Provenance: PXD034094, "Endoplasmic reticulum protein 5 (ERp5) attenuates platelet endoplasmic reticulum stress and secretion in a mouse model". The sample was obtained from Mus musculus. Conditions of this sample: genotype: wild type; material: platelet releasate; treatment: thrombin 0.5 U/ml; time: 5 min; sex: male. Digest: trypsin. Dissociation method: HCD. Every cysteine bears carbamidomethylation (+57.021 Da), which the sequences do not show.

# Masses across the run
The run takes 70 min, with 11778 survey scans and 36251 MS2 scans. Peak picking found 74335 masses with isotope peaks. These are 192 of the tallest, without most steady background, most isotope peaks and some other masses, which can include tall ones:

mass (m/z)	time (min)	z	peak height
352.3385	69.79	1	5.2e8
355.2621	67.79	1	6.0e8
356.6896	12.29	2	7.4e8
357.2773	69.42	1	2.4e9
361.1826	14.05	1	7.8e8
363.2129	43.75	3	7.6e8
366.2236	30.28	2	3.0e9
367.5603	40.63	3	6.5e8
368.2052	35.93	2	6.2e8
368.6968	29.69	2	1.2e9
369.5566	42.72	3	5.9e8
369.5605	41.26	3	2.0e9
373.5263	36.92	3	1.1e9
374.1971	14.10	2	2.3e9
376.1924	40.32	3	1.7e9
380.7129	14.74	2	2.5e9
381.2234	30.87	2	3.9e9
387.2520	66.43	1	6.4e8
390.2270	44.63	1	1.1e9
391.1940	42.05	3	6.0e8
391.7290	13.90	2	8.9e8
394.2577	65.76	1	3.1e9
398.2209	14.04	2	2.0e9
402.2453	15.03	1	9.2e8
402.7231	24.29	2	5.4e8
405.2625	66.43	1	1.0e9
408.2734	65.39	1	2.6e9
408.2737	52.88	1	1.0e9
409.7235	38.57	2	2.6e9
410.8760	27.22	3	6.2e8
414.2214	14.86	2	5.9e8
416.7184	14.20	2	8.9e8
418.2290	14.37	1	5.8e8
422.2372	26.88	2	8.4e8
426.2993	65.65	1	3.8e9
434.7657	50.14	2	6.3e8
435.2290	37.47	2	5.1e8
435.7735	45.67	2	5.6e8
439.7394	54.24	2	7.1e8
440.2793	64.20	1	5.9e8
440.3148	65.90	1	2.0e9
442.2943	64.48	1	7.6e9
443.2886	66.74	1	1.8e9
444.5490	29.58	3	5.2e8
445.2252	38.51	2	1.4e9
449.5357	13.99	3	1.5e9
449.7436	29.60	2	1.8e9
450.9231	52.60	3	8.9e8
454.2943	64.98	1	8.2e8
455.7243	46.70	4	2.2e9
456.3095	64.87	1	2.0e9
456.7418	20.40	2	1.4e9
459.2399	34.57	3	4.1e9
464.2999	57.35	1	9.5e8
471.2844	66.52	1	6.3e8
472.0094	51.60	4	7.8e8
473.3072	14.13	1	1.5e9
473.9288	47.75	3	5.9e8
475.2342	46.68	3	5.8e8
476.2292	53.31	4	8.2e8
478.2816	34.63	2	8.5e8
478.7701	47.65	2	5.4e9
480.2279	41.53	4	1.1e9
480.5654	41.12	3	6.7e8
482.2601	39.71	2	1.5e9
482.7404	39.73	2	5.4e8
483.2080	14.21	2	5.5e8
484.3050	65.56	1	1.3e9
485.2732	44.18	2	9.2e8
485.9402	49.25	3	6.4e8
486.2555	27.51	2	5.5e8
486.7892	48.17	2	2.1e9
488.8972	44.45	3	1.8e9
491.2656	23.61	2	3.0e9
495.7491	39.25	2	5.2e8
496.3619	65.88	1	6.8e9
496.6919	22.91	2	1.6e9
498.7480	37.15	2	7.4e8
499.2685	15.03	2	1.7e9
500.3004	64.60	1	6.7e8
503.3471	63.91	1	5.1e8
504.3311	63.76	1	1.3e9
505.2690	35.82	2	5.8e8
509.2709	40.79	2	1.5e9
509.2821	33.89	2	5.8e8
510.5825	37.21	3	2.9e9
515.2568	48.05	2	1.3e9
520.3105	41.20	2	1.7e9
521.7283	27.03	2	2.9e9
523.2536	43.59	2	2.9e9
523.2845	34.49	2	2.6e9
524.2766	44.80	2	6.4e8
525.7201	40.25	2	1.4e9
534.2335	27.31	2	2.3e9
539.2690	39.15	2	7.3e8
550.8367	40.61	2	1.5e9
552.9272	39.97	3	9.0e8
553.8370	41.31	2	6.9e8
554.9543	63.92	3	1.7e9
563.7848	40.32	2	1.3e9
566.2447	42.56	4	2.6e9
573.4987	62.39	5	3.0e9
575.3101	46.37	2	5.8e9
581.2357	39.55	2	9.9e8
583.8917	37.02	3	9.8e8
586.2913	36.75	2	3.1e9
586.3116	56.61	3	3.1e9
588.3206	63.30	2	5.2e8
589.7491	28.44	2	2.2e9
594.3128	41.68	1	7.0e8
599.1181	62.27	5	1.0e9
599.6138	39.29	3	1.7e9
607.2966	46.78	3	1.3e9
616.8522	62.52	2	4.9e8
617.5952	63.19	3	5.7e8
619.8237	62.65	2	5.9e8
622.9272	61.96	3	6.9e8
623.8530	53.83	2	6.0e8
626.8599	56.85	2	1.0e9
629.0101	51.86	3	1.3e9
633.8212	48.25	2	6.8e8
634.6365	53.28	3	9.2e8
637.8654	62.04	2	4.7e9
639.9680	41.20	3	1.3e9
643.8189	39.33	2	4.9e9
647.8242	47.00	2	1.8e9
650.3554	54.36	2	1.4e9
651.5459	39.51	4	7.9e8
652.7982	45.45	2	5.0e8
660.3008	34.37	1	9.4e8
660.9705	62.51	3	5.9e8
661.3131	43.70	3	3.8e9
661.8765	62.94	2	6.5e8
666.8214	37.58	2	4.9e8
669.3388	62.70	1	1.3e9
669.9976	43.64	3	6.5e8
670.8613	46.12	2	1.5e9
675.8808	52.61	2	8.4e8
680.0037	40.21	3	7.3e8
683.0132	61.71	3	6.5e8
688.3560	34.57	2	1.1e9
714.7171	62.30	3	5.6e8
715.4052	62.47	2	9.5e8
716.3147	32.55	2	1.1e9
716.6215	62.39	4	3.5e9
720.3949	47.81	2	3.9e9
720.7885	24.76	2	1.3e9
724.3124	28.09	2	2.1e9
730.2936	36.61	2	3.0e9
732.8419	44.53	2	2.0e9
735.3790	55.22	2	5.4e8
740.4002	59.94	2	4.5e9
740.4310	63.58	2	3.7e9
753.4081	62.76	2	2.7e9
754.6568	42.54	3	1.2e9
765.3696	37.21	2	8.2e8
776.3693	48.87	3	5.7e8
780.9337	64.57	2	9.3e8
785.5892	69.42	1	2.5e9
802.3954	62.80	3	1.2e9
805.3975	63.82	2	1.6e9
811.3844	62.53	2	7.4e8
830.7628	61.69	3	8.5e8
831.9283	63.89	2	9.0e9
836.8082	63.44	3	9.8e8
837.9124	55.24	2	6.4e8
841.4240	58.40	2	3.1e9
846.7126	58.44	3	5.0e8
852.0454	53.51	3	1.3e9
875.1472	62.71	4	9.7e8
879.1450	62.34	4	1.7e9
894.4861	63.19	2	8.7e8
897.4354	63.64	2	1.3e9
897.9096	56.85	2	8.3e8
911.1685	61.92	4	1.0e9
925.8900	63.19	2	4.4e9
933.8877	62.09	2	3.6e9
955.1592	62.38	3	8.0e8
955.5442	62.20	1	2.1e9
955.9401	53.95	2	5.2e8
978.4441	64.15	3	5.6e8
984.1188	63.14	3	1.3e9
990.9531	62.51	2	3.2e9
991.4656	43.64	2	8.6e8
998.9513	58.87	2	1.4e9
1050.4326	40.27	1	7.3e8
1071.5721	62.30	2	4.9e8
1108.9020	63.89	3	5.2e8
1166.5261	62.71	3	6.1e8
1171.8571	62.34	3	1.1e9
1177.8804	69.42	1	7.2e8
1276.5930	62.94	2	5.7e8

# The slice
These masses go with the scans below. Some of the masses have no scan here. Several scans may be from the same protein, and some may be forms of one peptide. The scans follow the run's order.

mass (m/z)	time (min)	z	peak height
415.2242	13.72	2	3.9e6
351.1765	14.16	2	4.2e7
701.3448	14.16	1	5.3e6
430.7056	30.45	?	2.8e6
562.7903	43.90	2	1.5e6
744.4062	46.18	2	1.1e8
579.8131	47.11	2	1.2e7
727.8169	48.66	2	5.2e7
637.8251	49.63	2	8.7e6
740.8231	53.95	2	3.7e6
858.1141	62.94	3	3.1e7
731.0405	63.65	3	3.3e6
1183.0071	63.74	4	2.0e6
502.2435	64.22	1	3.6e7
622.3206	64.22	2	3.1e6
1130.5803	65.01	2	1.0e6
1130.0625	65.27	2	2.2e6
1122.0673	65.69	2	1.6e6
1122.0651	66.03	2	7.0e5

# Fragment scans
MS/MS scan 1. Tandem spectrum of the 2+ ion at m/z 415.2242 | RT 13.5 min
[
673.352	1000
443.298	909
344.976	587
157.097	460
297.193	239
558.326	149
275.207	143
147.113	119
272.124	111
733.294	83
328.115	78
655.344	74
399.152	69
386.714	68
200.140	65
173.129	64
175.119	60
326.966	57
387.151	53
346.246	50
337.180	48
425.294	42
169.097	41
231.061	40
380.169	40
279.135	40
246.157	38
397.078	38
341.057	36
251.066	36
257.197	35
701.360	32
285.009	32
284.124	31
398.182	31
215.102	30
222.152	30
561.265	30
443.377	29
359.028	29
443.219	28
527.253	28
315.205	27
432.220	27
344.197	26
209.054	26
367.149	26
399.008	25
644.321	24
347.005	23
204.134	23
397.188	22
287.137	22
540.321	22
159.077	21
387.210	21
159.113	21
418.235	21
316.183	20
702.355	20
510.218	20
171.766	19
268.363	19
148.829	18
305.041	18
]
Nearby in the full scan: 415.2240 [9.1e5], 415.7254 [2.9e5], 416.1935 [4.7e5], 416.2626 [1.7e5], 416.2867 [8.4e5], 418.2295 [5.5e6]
Explained peaks:
y1 +K 147.113
y2 +K 275.207
y3 +A 346.246
y4 +P 443.298
y4 2+ 222.152
y5 +D 558.326
y6 +D 673.352
y6 2+ 337.180
y7 2+ +V 386.714
b2 +GV 157.097
b3 +D 272.124
b4 +D 387.151
y2-H2O 257.197
y6-H2O 655.344
internal PA 169.097
internal AK 200.140
internal VD 215.102
internal DD 231.061
internal DPA 284.124
internal PAK 297.193
internal DDP 328.115
internal DDPA 399.152
Best hit: GVDDPAKK
Probability correct: 99%
Could also be: n/a

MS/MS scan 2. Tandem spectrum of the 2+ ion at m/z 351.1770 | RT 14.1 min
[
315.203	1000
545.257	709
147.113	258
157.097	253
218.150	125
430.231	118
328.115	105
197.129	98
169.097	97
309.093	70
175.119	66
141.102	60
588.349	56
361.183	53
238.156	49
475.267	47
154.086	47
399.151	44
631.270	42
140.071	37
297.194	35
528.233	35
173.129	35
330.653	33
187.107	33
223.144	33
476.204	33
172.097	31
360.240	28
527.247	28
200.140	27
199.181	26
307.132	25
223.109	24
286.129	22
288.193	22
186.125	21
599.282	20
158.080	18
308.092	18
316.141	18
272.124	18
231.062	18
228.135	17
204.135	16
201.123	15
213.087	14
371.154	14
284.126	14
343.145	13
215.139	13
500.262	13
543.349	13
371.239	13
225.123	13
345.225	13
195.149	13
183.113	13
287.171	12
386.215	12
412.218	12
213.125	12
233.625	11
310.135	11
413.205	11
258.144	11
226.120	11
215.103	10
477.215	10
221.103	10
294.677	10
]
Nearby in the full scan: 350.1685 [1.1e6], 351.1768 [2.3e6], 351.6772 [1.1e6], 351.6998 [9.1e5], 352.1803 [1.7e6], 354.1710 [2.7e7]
Relative to scan 1, the neutral mass is about 128.09 Da lighter. The peaks in common include scan 1's b2, b3 and y1. Moved by the same mass: scan 1's y3 to 218.150 (y2 here), y4 to 315.203 (y3 here), y5 to 430.231 (y4 here), y6 to 545.257 (y5 here).
Explained peaks:
y1 +K 147.113
y2 +A 218.150
y3 +P 315.203
y4 +D 430.231
y5 +D 545.257
b2 +GV 157.097
b3 +D 272.124
y2-H2O 200.140
y2-NH3 201.123
y3-H2O 297.194
y4-H2O 412.218
y4-NH3 413.205
y5-H2O 527.247
y5-NH3 528.233
internal PA-CO 141.102
internal PA 169.097
internal VD-CO 187.107
internal DP 213.087
internal VD 215.103
internal DD 231.062
internal DPA 284.126
internal DDP 328.115
internal DDPA 399.151
Best hit: GVDDPAK
Probability correct: 95%
Could also be: n/a

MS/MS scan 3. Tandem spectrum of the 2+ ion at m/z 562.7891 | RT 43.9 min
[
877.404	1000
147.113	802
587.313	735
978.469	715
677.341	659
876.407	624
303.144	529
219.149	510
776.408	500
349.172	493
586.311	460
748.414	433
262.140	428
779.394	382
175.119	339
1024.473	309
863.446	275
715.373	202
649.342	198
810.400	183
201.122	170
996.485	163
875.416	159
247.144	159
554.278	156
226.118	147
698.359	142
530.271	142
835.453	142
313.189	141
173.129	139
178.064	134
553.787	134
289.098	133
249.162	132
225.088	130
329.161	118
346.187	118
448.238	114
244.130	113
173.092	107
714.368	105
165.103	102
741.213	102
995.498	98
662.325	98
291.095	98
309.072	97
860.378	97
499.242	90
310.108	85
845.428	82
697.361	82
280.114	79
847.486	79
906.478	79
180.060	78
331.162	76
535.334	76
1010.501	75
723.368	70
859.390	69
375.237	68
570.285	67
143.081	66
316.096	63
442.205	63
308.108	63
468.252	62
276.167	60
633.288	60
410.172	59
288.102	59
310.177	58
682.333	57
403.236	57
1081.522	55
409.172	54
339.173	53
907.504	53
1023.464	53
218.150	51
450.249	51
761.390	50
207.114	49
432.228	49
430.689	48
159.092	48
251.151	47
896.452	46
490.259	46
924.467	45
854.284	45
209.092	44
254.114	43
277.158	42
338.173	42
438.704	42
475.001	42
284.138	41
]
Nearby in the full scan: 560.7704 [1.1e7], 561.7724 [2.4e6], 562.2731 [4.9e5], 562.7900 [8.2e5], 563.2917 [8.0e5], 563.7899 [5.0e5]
Explained peaks:
y1 +K 147.113
y2 +D 262.140
y3 +S 349.172
y4 +V 448.238
y7 +PSF 779.394
y8 2+ +R 468.252
b2 +[+26.0157]-YR 346.187
b4 +PS 530.271
b5 +F 677.341
b5 2+ 339.173
b6 +V 776.408
b7 +S 863.446
b7 2+ 432.228
b8 +D 978.469
y2-H2O 244.130
y3-H2O 331.162
y7-H2O 761.390
b2-NH3 329.161
b7-H2O 845.428
a5 649.342
a6 748.414
prec-H2O 2+ 553.787
prec-NH3 2+ 554.278
internal PSFVSD 633.288
Best hit: [+26.0157]-YRPSFVSDK
Probability correct: 90%
Could also be: n/a

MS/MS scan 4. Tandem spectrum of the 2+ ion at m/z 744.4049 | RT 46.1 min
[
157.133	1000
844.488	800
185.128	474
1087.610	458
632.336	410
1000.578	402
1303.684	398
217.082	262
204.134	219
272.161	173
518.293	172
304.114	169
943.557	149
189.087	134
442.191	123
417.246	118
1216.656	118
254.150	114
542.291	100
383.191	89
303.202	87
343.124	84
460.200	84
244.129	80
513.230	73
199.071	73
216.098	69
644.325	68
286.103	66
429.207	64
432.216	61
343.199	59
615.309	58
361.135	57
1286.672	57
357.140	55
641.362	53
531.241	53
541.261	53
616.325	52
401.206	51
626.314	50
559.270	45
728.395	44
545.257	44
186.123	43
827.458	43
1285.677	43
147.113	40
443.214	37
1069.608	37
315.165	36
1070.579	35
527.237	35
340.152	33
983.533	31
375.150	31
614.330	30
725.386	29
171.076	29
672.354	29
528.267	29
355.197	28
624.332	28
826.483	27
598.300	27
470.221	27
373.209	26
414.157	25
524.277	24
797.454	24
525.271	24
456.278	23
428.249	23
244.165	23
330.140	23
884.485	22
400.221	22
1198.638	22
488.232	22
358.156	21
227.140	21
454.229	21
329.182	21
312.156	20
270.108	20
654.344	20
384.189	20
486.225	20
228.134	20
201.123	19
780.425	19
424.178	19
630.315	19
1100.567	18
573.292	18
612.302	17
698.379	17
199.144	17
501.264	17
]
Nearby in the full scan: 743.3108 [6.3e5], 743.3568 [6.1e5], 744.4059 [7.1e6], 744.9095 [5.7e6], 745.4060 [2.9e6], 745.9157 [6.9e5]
Explained peaks:
y1 +K 147.113
y2 +G 204.134
y3 +V 303.202
y4 +N 417.246
y5 +T 518.293
y6 +N 632.336
y7 2+ +I 373.209
y8 +V 844.488
y9 +V 943.557
y10 +G 1000.578
y11 +S 1087.610
y12 +E 1216.656
y13 +S 1303.684
b2 +AI 185.128
b3 +S 272.161
b4 +E 401.206
b5 +S 488.232
b6 +G 545.257
b7 +V 644.325
y2-H2O 186.123
y4-NH3 400.221
y5-NH3 501.264
y6-H2O 614.330
y6-NH3 615.309
y7-NH3 728.395
y8-H2O 826.483
y8-NH3 827.458
y11-H2O 1069.608
y11-NH3 1070.579
y12-H2O 1198.638
y13-H2O 1285.677
b3-H2O 254.150
b4-H2O 383.191
b5-H2O 470.221
b7-H2O 626.314
b8-H2O 725.386
a2 157.133
a3 244.165
a7 616.325
internal SE-CO 189.087
internal SE-H2O 199.071
internal VV 199.144
internal IS 201.123
internal NT 216.098
internal SE 217.082
internal IN 228.134
internal SGV 244.129
internal SES-H2O 286.103
internal SES 304.114
internal TNV 315.165
internal INT 329.182
internal NTN 330.140
internal SGVV 343.199
internal SESG 361.135
internal VINT 428.249
internal NTNV 429.207
y13-H2O isotope 1286.672
Best hit: AISESGVVINTNVGK
Probability correct: 99%
Could also be: n/a

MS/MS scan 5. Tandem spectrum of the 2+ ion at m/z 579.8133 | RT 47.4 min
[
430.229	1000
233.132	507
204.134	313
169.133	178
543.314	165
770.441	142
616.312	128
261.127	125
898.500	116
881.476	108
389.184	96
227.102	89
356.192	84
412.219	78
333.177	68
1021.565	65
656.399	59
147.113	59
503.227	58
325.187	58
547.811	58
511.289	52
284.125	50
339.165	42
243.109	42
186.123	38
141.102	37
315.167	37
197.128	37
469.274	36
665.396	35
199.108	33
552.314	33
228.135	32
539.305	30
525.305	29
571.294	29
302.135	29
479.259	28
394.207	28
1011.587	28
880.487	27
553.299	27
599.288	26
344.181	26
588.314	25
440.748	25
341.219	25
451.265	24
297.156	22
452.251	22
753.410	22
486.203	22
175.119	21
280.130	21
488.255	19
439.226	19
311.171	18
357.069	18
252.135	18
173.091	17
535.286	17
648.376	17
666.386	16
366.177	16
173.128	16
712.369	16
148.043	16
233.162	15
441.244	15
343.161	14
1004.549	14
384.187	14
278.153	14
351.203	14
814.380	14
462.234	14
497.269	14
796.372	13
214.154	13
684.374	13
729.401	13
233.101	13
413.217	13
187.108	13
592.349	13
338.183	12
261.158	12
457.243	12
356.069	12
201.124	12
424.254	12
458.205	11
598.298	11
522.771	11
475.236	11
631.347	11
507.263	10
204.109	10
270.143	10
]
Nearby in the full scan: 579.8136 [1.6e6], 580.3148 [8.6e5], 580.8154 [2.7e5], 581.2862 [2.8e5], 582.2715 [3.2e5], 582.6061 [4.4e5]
Explained peaks:
y1 +K 147.113
y2 +G 204.134
y3 +E 333.177
y4 +P 430.229
y5 +L 543.314
y6 +L 656.399
y7 +N 770.441
y8 +Q 898.500
y9 +L 1011.587
b2 +M[+15.9949]L 261.127
b3 +Q 389.184
b4 +N 503.227
b5 +L 616.312
b6 +L 729.401
y2-H2O 186.123
y2-NH3 187.108
y3-H2O 315.167
y4-H2O 412.219
y5-H2O 525.305
y7-NH3 753.410
y8-H2O 880.487
y8-NH3 881.476
y8-H2O 2+ 440.748
y8-NH3 2+ 441.244
b2-CH4SO 197.128
b3-CH4SO 325.187
b4-CH4SO 439.226
b4-NH3 486.203
b5-CH4SO 552.314
b5-H2O 598.298
b5-NH3 599.288
b6-CH4SO 665.396
b6-NH3 712.369
a2 233.132
a4 475.236
a5 588.314
prec-CH4SO 2+ 547.811
prec-NH3 2+ 571.294
internal PE-CO 199.108
internal PE 227.102
internal NL 228.135
internal QN 243.109
internal PEG 284.125
internal NLL 341.219
internal LQN 356.192
internal LQNL 469.274
Best hit: M[+15.9949]LQNLLPEGK
Probability correct: 99%
Could also be: n/a

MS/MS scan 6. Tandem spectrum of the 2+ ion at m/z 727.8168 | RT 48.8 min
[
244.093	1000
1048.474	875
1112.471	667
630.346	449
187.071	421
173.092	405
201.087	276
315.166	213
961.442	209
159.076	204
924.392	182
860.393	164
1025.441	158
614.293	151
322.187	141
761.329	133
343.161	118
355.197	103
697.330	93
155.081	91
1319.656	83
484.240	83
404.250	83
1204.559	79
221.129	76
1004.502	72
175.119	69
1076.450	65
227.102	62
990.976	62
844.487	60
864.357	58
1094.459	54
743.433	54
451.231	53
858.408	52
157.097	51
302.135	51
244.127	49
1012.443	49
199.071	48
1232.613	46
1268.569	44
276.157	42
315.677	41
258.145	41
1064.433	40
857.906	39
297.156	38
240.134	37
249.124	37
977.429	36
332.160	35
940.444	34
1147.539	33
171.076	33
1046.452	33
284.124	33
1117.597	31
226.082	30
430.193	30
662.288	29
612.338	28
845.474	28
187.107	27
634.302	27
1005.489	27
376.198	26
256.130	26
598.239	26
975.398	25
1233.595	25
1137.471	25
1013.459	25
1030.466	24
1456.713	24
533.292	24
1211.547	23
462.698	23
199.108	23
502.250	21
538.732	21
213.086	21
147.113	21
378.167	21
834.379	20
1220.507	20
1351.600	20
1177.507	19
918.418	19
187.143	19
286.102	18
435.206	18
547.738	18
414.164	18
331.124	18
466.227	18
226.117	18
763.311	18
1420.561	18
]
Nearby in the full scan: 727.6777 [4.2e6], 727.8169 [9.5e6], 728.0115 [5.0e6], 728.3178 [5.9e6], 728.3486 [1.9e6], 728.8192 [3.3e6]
Explained peaks:
y1 +R 175.119
y2 +F 322.187
y3 +E 451.231
y4 +Y 614.293
y5 +M[+15.9949] 761.329
y6 +Y 924.392
y6 2+ 462.698
y7 +T 1025.441
y8 +S 1112.471
y9 +V 1211.547
y10 +G 1268.569
b2 +DA 187.071
b3 +G 244.093
b4 +V 343.161
b5 +S 430.193
y5-CH4SO 697.330
y6-CH4SO 860.393
y7-CH4SO 961.442
y8-CH4SO 1048.474
y8-H2O 1094.459
y8-H2O 2+ 547.738
y9-CH4SO 1147.539
y10-CH4SO 1204.559
b3-H2O 226.082
a2 159.076
a4 315.166
internal GVS-H2O 226.117
internal GVS 244.127
Best hit: DAGVSTYM[+15.9949]YEFR
Probability correct: 99%
Could also be: n/a

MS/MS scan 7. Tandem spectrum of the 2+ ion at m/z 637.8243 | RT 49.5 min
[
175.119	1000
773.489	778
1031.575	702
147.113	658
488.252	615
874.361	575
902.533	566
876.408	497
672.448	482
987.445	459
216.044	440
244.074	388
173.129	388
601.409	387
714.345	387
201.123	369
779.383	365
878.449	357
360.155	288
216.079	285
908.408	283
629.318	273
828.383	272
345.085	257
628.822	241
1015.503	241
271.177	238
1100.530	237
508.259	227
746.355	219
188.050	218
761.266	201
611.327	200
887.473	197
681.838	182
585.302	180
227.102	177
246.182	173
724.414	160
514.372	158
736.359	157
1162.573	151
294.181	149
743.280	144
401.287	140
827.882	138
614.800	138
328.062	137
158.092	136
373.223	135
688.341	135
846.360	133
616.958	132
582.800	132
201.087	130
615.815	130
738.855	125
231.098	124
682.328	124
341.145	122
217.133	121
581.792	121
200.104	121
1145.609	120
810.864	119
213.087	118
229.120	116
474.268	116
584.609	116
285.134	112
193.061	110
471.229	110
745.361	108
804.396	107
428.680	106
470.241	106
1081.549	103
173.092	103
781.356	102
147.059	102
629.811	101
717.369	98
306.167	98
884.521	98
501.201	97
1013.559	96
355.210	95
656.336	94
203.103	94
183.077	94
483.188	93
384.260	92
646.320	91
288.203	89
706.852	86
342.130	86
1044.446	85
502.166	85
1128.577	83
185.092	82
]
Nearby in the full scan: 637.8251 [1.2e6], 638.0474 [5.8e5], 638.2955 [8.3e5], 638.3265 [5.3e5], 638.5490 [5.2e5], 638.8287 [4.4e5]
Explained peaks: nothing assigned
Best hit: unidentified

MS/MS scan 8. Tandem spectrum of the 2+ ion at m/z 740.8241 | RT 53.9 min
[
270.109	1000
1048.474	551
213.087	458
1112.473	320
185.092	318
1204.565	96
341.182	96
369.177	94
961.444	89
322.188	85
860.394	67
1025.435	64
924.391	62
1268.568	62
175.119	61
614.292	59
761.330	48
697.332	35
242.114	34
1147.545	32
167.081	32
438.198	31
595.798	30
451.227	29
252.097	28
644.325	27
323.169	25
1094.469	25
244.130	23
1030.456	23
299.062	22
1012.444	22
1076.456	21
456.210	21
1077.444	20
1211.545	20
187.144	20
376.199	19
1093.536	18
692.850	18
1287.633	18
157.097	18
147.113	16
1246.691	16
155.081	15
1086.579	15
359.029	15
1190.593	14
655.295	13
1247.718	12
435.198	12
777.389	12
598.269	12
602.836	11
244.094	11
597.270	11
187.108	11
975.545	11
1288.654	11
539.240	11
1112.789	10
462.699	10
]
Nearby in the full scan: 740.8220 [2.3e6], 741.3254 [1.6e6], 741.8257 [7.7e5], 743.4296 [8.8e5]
Against scan 6, the neutral mass is about 26.01 Da heavier. The peaks in common include scan 6's y4, y5, y6, y6 2+, y7, y8, y9 and y10. Moved by the same mass: scan 6's b2 to 213.087, b3 to 270.109, b4 to 369.177, b5 to 456.210.
Explained peaks:
y1 +R 175.119
y2 +F 322.188
y3 +E 451.227
y4 +Y 614.292
y5 +M[+15.9949] 761.330
y6 +Y 924.391
y6 2+ 462.699
y7 +T 1025.435
y8 +S 1112.473
y9 +V 1211.545
y10 +G 1268.568
b2 +[+26.0157]-DA 213.087
b3 +G 270.109
b4 +V 369.177
b5 +S 456.210
y4-NH3 597.270
y5-CH4SO 697.332
y6-CH4SO 860.394
y7-CH4SO 961.444
y8-CH4SO 1048.474
y8-H2O 1094.469
y9-CH4SO 1147.545
y10-CH4SO 1204.565
b3-H2O 252.097
b5-H2O 438.198
b6-H2O 539.240
a2 185.092
a3 242.114
a4 341.182
internal GV 157.097
internal VS 187.108
internal GVS 244.130
Best hit: [+26.0157]-DAGVSTYM[+15.9949]YEFR
Probability correct: 85%
Could also be: n/a

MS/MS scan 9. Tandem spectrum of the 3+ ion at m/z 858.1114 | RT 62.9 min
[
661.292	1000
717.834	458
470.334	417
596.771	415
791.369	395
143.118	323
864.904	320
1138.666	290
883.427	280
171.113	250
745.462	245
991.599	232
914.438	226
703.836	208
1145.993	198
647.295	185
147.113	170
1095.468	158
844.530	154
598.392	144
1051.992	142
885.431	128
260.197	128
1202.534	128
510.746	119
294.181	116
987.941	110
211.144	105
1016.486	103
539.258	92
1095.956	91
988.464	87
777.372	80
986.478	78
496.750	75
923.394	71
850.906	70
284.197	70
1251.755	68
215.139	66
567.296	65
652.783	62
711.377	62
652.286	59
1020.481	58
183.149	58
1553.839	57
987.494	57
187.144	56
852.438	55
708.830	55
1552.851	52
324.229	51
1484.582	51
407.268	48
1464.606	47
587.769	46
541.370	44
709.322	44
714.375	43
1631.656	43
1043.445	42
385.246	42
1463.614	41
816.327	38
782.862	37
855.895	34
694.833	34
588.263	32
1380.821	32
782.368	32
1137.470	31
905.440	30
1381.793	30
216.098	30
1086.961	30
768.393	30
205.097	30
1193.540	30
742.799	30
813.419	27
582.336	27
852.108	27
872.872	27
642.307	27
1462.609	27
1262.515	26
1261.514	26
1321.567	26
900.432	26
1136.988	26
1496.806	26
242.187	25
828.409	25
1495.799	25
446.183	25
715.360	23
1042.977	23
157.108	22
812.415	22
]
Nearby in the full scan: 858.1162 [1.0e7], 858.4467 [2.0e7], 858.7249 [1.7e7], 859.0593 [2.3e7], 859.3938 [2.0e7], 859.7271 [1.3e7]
Explained peaks:
y1 +K 147.113
y2 +L 260.197
y3 2+ +L 187.144
y4 +P 470.334
y5 +A 541.370
y6 +G 598.392
y7 +F 745.462
y8 +V 844.530
y9 +F 991.599
y10 +F 1138.666
y11 +I 1251.755
y14 +GDE 1552.851
b5 582.336
b6 +E 711.377
b7 +G 768.393
b8 +D 883.427
b9 +H 1020.481
b9 2+ 510.746
b10 2+ +G 539.258
b11 2+ +D 596.771
b12 +E 1321.567
b12 2+ 661.292
b13 2+ +I 717.834
b14 2+ +F 791.369
b15 2+ +F 864.904
b16 2+ +V 914.438
b18 2+ +FG 1016.486
b19 2+ +A 1051.992
y2-H2O 242.187
y18-NH3 2+ 987.494
b11-H2O 2+ 587.769
b11-NH3 2+ 588.263
b12-H2O 2+ 652.286
b12-NH3 2+ 652.783
b13-H2O 2+ 708.830
b13-NH3 2+ 709.322
b14-H2O 2+ 782.368
b14-NH3 2+ 782.862
b15-H2O 2+ 855.895
b16-H2O 2+ 905.440
prec-H2O 3+ 852.108
prec-NH3 3+ 852.438
internal PL-CO 183.149
internal FG 205.097
internal PL 211.144
internal PLL 324.229
Best hit: RPQTVEGDHGDEIFFVFGAPLLK
Probability correct: 99%
Could also be: n/a

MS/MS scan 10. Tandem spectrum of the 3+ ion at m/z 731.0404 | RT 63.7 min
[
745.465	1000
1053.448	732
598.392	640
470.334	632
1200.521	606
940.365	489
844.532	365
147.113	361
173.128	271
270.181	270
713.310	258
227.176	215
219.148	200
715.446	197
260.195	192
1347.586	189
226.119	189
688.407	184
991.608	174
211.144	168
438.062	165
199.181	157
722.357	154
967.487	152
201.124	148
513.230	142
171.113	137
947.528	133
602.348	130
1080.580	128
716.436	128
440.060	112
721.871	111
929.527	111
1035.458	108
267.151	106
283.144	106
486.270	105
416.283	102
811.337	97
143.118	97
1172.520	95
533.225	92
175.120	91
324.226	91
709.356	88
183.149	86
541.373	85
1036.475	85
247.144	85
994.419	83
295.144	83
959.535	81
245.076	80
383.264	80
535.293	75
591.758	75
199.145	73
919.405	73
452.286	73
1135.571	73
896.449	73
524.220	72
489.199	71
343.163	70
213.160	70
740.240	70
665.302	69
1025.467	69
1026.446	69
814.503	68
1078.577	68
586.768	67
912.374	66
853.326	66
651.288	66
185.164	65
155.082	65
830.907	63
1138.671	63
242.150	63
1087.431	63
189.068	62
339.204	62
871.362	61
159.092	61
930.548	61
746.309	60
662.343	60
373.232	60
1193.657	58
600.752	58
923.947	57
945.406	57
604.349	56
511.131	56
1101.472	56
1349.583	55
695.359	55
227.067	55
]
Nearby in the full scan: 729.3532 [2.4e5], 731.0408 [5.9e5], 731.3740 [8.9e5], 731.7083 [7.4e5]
Relative to scan 9, the neutral mass is about 381.21 Da lighter. Shared peaks include that scan's y2, y4, y5, y6, y7, y8, y9 and y10. Moved by the same mass: that scan's b5 to 201.124 (b2 here), b12 to 940.365 (b9 here).
Explained peaks:
y1 +K 147.113
y2 +L 260.195
y4 +PL 470.334
y5 +A 541.373
y6 +G 598.392
y7 +F 745.465
y7 2+ 373.232
y8 +V 844.532
y9 +F 991.608
y10 +F 1138.671
b2 +TV 201.124
b9 940.365
b10 +I 1053.448
b11 +F 1200.521
b12 +F 1347.586
b11-H2O 2+ 591.758
b12-H2O 2+ 665.302
a2 173.128
a9 912.374
a11 1172.520
internal PL-CO 183.149
internal LL-CO 199.181
internal PL 211.144
internal FV-CO 219.148
internal GAP 226.119
internal DE-H2O 227.067
internal LL 227.176
internal DE 245.076
internal FV 247.144
internal FF-CO 267.151
internal FF 295.144
internal PLL 324.226
internal GAPL 339.204
Best hit: TVEGDHGDEIFFVFGAPLLK
Probability correct: 99%
Could also be: n/a

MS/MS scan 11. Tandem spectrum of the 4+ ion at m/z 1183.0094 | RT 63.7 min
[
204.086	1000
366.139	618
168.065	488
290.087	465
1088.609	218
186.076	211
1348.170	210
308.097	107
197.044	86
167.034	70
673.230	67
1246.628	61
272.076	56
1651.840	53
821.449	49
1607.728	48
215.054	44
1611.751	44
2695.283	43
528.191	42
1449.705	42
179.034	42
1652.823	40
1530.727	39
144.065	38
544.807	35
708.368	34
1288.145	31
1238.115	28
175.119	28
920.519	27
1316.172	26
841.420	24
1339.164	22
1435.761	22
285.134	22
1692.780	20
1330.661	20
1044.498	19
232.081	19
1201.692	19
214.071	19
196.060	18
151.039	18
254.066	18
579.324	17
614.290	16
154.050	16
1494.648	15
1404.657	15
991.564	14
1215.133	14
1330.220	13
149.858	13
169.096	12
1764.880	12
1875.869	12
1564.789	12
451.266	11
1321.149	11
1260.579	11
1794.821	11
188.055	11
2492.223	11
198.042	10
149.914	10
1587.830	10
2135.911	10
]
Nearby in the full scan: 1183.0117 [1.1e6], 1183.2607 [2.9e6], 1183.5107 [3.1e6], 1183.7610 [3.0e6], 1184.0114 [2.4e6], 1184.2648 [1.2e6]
Explained peaks:
y1 +R 175.119
y3 +YL 451.266
y4 +Q 579.324
y5 +E 708.368
y6 +I 821.449
y7 +V 920.519
y8 +A 991.564
y9 +P 1088.609
y9 2+ 544.807
y10 +I 1201.692
y12 +SM[+15.9949] 1435.761
y13 +E 1564.789
y14 +S 1651.840
b2 +FH 285.134
b5 +SEL 614.290
b7 +NI 841.420
b12 1404.657
y14-CH4SO 1587.830
HexNAc fragment 144.065
HexNAc-2H2O 168.065
HexNAc-H2O 186.076
HexNAc 204.086
NeuGc-H2O 290.087
NeuGc 308.097
HexHexNAc 366.139
Hex2HexNAc 528.191
Y0 2+ 1246.628
Y1 2+ 1348.170
Y2 2+ 1449.705
Y3 2+ 1530.727
Y4 2+ 1611.751
Y5 2+ 1692.780
internal PA 169.096
Best hit: FHSELN[+2236.7623]ISESM[+15.9949]IPAVIEQYLR
Probability correct: 90%
Could also be: n/a

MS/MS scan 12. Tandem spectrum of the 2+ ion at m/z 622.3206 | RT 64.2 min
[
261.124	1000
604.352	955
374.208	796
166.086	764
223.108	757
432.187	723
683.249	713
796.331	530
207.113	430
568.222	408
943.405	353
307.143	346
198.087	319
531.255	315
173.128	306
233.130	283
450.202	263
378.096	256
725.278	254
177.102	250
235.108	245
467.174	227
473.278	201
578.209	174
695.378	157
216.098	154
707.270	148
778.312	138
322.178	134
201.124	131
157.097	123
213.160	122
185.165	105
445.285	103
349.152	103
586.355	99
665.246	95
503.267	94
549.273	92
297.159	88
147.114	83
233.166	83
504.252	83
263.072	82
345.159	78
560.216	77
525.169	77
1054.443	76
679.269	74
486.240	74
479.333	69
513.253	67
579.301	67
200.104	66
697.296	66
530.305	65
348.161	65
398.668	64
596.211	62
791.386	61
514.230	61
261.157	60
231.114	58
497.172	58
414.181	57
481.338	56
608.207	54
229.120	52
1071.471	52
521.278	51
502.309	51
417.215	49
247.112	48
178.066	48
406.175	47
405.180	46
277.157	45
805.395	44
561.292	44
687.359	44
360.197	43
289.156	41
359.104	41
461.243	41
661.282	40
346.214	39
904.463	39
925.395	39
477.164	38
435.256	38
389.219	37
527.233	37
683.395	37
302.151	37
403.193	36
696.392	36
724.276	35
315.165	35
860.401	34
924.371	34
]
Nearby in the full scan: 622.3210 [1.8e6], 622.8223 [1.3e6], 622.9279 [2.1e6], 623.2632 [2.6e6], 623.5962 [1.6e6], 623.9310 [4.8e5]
Explained peaks:
y1 +F 166.086
y2 +G 223.108
y3 +V 322.178
y4 +I 435.256
y6 +PY 695.378
b2 +SF 235.108
b3 +N 349.152
b4 +T 450.202
b5 +V 549.273
b4-H2O 432.187
b5-H2O 531.255
b7-H2O 791.386
b8-H2O 904.463
a2 207.113
internal NTV-H2O 297.159
internal NTV 315.165
internal PYI 374.208
internal TVPY 461.243
internal VPYI 473.278
Best hit: SFNTVPYIVGF
Probability correct: 99%
Could also be: n/a

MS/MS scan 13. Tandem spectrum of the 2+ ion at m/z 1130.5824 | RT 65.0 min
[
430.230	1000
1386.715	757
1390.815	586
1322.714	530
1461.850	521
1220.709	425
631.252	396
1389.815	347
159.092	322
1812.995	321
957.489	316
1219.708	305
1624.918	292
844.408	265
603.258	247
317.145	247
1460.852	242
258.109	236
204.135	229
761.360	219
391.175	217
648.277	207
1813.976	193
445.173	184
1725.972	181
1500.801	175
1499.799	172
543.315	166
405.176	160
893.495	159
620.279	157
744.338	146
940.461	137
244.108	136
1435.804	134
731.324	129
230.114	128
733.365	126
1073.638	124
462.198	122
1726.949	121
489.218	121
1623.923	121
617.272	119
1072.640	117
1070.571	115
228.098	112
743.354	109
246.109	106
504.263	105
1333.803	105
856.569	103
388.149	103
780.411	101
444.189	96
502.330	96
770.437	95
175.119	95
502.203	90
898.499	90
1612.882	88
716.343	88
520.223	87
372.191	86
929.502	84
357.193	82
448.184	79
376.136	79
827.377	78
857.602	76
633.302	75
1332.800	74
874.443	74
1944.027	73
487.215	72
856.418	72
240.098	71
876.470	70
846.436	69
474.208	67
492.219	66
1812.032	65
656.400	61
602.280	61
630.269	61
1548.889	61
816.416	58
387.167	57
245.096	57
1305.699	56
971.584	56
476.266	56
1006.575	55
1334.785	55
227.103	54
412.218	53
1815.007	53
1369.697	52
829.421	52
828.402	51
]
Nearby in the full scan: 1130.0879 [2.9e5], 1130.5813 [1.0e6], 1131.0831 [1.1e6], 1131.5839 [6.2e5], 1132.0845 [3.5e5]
Compared with scan 5, this peptide measures about 1101.54 Da heavier. Recurring here: scan 5's y2, y4, y5, y6, y7 and y8.
Explained peaks:
y2 +GK 204.135
y4 +PE 430.230
y5 +L 543.315
y6 +L 656.400
y7 +N 770.437
y8 +Q 898.499
y12 1386.715
y13 +I 1499.799
y14 +I 1612.882
b2 +QE 258.109
b3 +F 405.176
b4 +G 462.198
b5 +W 648.277
b6 +I 761.360
b7 +I 874.443
y4-H2O 412.218
y12-CH4SO 1322.714
y12-NH3 1369.697
y13-CH4SO 1435.804
y14-CH4SO 1548.889
b2-H2O 240.098
b3-H2O 387.167
b3-NH3 388.149
b4-H2O 444.189
b4-NH3 445.173
b5-H2O 630.269
b5-NH3 631.252
b6-H2O 743.354
b6-NH3 744.338
a2 230.114
a5 620.279
a6 733.365
internal GWI 357.193
internal PMM[+15.9949] 376.136
internal FGW 391.175
internal IPMM[+15.9949] 489.218
internal FGWI 504.263
internal EFGW 520.223
internal PMM[+15.9949]LQN 731.324
imm. W 159.092
y13 isotope 1500.801
Best hit: QEFGWIIPMM[+15.9949]LQNLLPEGK
Probability correct: 75%
Could also be: QEFGWIIPM[+15.9949]MLQNLLPEGK (25%)
Too few site-determining ions to place the modification firmly.

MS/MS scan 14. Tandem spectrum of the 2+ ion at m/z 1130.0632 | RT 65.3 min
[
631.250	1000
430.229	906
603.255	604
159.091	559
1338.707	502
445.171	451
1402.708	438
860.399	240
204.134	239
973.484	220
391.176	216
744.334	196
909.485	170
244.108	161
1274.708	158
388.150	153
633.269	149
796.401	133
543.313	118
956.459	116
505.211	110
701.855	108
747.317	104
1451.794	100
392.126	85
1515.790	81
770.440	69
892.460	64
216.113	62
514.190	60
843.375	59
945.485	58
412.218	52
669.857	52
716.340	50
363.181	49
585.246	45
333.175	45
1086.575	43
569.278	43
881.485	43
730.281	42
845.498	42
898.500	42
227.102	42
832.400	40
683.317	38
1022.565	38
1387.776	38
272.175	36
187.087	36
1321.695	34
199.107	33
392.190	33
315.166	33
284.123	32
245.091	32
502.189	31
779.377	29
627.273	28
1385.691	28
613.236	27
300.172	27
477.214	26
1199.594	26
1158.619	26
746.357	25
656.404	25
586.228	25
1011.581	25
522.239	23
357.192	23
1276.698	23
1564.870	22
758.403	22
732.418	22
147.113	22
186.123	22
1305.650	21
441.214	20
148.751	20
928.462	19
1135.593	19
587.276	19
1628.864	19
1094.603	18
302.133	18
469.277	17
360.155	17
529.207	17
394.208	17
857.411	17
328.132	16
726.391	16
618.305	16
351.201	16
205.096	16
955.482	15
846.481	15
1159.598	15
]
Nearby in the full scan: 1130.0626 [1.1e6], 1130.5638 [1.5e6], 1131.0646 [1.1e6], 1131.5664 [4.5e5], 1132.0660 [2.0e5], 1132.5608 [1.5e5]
Compared with scan 5, the neutral mass is about 1100.50 Da heavier. Recurring here: that scan's y1, y2, y3, y4, y5, y7, y8 and y9.
Explained peaks:
y1 +K 147.113
y2 +G 204.134
y3 +E 333.175
y4 +P 430.229
y5 +L 543.313
y7 +NL 770.440
y8 +Q 898.500
y9 +L 1011.581
y10 +M[+15.9949] 1158.619
y11 +M[+15.9949] 1305.650
y12 +P 1402.708
y12 2+ 701.855
y13 +I 1515.790
y13 2+ 758.403
y14 +I 1628.864
b3 +[-17.0265]-QEF 388.150
b4 +G 445.171
b5 +W 631.250
b6 +I 744.334
b7 +I 857.411
y2-H2O 186.123
y3-H2O 315.166
y4-H2O 412.218
y12-CH4SO 1338.707
y12-CH4SO 2+ 669.857
y13-CH4SO 1451.794
y14-CH4SO 1564.870
b5-H2O 613.236
a3 360.155
a5 603.255
a6 716.340
internal PE-CO 199.107
internal FG 205.096
internal GW-CO 216.113
internal PE 227.102
internal GW 244.108
internal WI-CO 272.175
internal PEG 284.123
internal WI 300.172
internal GWI 357.192
internal FGW 391.176
internal LQNL 469.277
internal IPM[+15.9949]M[+15.9949] 505.211
internal PM[+15.9949]M[+15.9949]LQ 633.269
internal PM[+15.9949]M[+15.9949]LQN 747.317
imm. W 159.091
Best hit: [-17.0265]-QEFGWIIPM[+15.9949]M[+15.9949]LQNLLPEGK
Probability correct: 99%
Could also be: n/a

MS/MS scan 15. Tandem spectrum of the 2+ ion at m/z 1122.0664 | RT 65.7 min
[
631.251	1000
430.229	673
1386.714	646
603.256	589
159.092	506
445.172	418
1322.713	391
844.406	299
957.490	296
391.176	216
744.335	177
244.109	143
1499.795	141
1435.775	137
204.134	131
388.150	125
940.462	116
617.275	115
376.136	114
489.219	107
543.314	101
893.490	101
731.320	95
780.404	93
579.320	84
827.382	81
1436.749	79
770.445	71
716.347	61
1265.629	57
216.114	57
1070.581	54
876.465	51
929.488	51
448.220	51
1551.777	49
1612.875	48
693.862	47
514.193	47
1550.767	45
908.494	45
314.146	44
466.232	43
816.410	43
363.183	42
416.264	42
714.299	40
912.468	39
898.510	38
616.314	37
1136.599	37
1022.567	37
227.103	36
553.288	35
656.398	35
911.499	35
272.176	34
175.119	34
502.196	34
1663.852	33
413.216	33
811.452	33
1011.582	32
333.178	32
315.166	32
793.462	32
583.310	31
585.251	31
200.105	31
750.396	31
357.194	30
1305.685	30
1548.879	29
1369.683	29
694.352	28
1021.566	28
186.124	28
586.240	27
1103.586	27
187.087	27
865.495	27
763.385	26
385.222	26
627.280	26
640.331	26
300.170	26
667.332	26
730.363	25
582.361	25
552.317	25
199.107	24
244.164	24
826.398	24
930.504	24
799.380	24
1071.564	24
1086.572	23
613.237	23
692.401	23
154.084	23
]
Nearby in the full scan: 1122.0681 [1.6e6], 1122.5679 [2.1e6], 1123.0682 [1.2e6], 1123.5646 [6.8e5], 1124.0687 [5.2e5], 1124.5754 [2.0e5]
Relative to scan 14, this peptide measures about 15.99 Da lighter. Shared peaks include that scan's b5, b6, y2, y3, y4, y5, y7 and y9. Moved by the same mass, divided by the ion's charge: that scan's y12 to 1386.714, y12 2+ to 693.862, y13 to 1499.795, y13 2+ to 750.396, y14 to 1612.875.
Explained peaks:
y2 +GK 204.134
y3 +E 333.178
y4 +P 430.229
y5 +L 543.314
y6 +L 656.398
y7 +N 770.445
y9 +LQ 1011.582
y12 +PMM[+15.9949] 1386.714
y12 2+ 693.862
y13 +I 1499.795
y13 2+ 750.396
y14 +I 1612.875
b3 +[-17.0265]-QEF 388.150
b4 +G 445.172
b5 +W 631.251
b6 +I 744.335
y2-H2O 186.124
y3-H2O 315.166
y12-CH4SO 1322.713
y12-NH3 1369.683
y14-CH4SO 1548.879
b5-H2O 613.237
a5 603.256
internal PE-CO 199.107
internal GW-CO 216.114
internal PE 227.103
internal GW 244.109
internal WI-CO 272.176
internal WI 300.170
internal GWI 357.194
internal PMM[+15.9949] 376.136
internal FGW 391.176
internal IPMM[+15.9949] 489.219
internal PMM[+15.9949]LQ 617.275
internal PMM[+15.9949]LQN 731.320
imm. W 159.092
Best hit: [-17.0265]-QEFGWIIPMM[+15.9949]LQNLLPEGK
Probability correct: 75%
Could also be: [-17.0265]-QEFGWIIPM[+15.9949]MLQNLLPEGK (20%)
Too few site-determining ions to place the modification firmly.

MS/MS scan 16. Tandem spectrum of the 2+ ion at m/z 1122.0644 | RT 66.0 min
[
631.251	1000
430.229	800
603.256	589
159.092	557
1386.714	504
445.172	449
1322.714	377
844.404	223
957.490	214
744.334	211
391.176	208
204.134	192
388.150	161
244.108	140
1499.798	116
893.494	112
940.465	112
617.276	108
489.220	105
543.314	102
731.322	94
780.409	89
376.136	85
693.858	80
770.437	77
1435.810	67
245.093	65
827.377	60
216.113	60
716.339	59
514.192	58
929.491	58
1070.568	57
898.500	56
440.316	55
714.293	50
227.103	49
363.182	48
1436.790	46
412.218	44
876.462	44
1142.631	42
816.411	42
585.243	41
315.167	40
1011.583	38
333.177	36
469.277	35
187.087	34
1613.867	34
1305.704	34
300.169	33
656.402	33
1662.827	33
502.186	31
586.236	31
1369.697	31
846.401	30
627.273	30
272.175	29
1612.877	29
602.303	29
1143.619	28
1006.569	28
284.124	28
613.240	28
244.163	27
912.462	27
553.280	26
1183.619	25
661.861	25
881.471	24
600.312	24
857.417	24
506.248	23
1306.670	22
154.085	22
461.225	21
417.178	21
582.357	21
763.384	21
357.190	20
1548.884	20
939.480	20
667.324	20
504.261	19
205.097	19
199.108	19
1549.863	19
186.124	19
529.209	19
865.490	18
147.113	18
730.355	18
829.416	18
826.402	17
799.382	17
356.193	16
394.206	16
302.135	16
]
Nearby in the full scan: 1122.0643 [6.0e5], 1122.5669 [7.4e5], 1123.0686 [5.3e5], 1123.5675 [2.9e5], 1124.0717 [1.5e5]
Compared with scan 14, this peptide measures about 16.00 Da lighter. Recurring here: that scan's y1, y2, y3, y4, y5, y7, y8 and y9. Shifted by that mass, divided by the ion's charge: that scan's y10 to 1142.631, y12 to 1386.714, y12 2+ to 693.858, y13 to 1499.798, y14 to 1612.877.
Explained peaks:
y1 +K 147.113
y2 +G 204.134
y3 +E 333.177
y4 +P 430.229
y5 +L 543.314
y6 +L 656.402
y7 +N 770.437
y8 +Q 898.500
y9 +L 1011.583
y10 +M 1142.631
y12 +PM[+15.9949] 1386.714
y12 2+ 693.858
y13 +I 1499.798
y14 +I 1612.877
b3 +[-17.0265]-QEF 388.150
b4 +G 445.172
b5 +W 631.251
b6 +I 744.334
b7 +I 857.417
y2-H2O 186.124
y3-H2O 315.167
y4-H2O 412.218
y8-NH3 881.471
y12-CH4SO 1322.714
y12-NH3 1369.697
y12-CH4SO 2+ 661.861
y14-CH4SO 1548.884
b5-H2O 613.240
a4 417.178
a5 603.256
a6 716.339
internal PE-CO 199.108
internal FG 205.097
internal GW-CO 216.113
internal PE 227.103
internal GW 244.108
internal PM[+15.9949] 245.093
internal WI-CO 272.175
internal PEG 284.124
internal WI 300.169
internal LQN 356.193
internal GWI 357.190
internal PM[+15.9949]M 376.136
internal FGW 391.176
internal LQNL 469.277
internal IPM[+15.9949]M 489.220
internal FGWI 504.261
internal PM[+15.9949]MLQ 617.276
internal PM[+15.9949]MLQN 731.322
imm. W 159.092
y14 isotope 1613.867
Best hit: [-17.0265]-QEFGWIIPM[+15.9949]MLQNLLPEGK
Probability correct: 85%
Could also be: [-17.0265]-QEFGWIIPMM[+15.9949]LQNLLPEGK (10%)
Too few site-determining ions to place the modification firmly.

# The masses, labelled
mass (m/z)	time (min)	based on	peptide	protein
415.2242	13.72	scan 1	GVDDPAKK	Ces1c
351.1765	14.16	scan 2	GVDDPAK	Ces1c
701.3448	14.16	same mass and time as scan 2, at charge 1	GVDDPAK	Ces1c
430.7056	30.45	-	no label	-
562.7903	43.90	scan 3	[+26.0157]-YRPSFVSDK	Ces1c
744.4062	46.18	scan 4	AISESGVVINTNVGK	Ces1c
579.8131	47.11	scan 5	M[+15.9949]LQNLLPEGK	Ces1c
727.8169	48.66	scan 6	DAGVSTYM[+15.9949]YEFR	Ces1c
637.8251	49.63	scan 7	no label	-
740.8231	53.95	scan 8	[+26.0157]-DAGVSTYM[+15.9949]YEFR	Ces1c
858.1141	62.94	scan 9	RPQTVEGDHGDEIFFVFGAPLLK	Ces1c
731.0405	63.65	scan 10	TVEGDHGDEIFFVFGAPLLK	Ces1c
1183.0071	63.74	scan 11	FHSELN[+2236.7623]ISESM[+15.9949]IPAVIEQYLR	Ces1c
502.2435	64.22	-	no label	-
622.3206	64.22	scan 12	SFNTVPYIVGF	Ces1c
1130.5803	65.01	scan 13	QEFGWIIPMM[+15.9949]LQNLLPEGK (site uncertain)	Ces1c
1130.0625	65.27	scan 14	[-17.0265]-QEFGWIIPM[+15.9949]M[+15.9949]LQNLLPEGK	Ces1c
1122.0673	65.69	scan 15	[-17.0265]-QEFGWIIPMM[+15.9949]LQNLLPEGK (site uncertain)	Ces1c
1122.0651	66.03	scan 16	[-17.0265]-QEFGWIIPM[+15.9949]MLQNLLPEGK (site uncertain)	Ces1c

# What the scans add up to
- Scans 1, 2, 3, 4, 5, 6, 8, 9, 10, 11, 12, 13, 14, 15 and 16: 11 peptides of Carboxylesterase 1C (Ces1c, P23953). These scans cover residues 243-257, 328-338, 341-359, 372-400 and 426-469 of its 554 residues.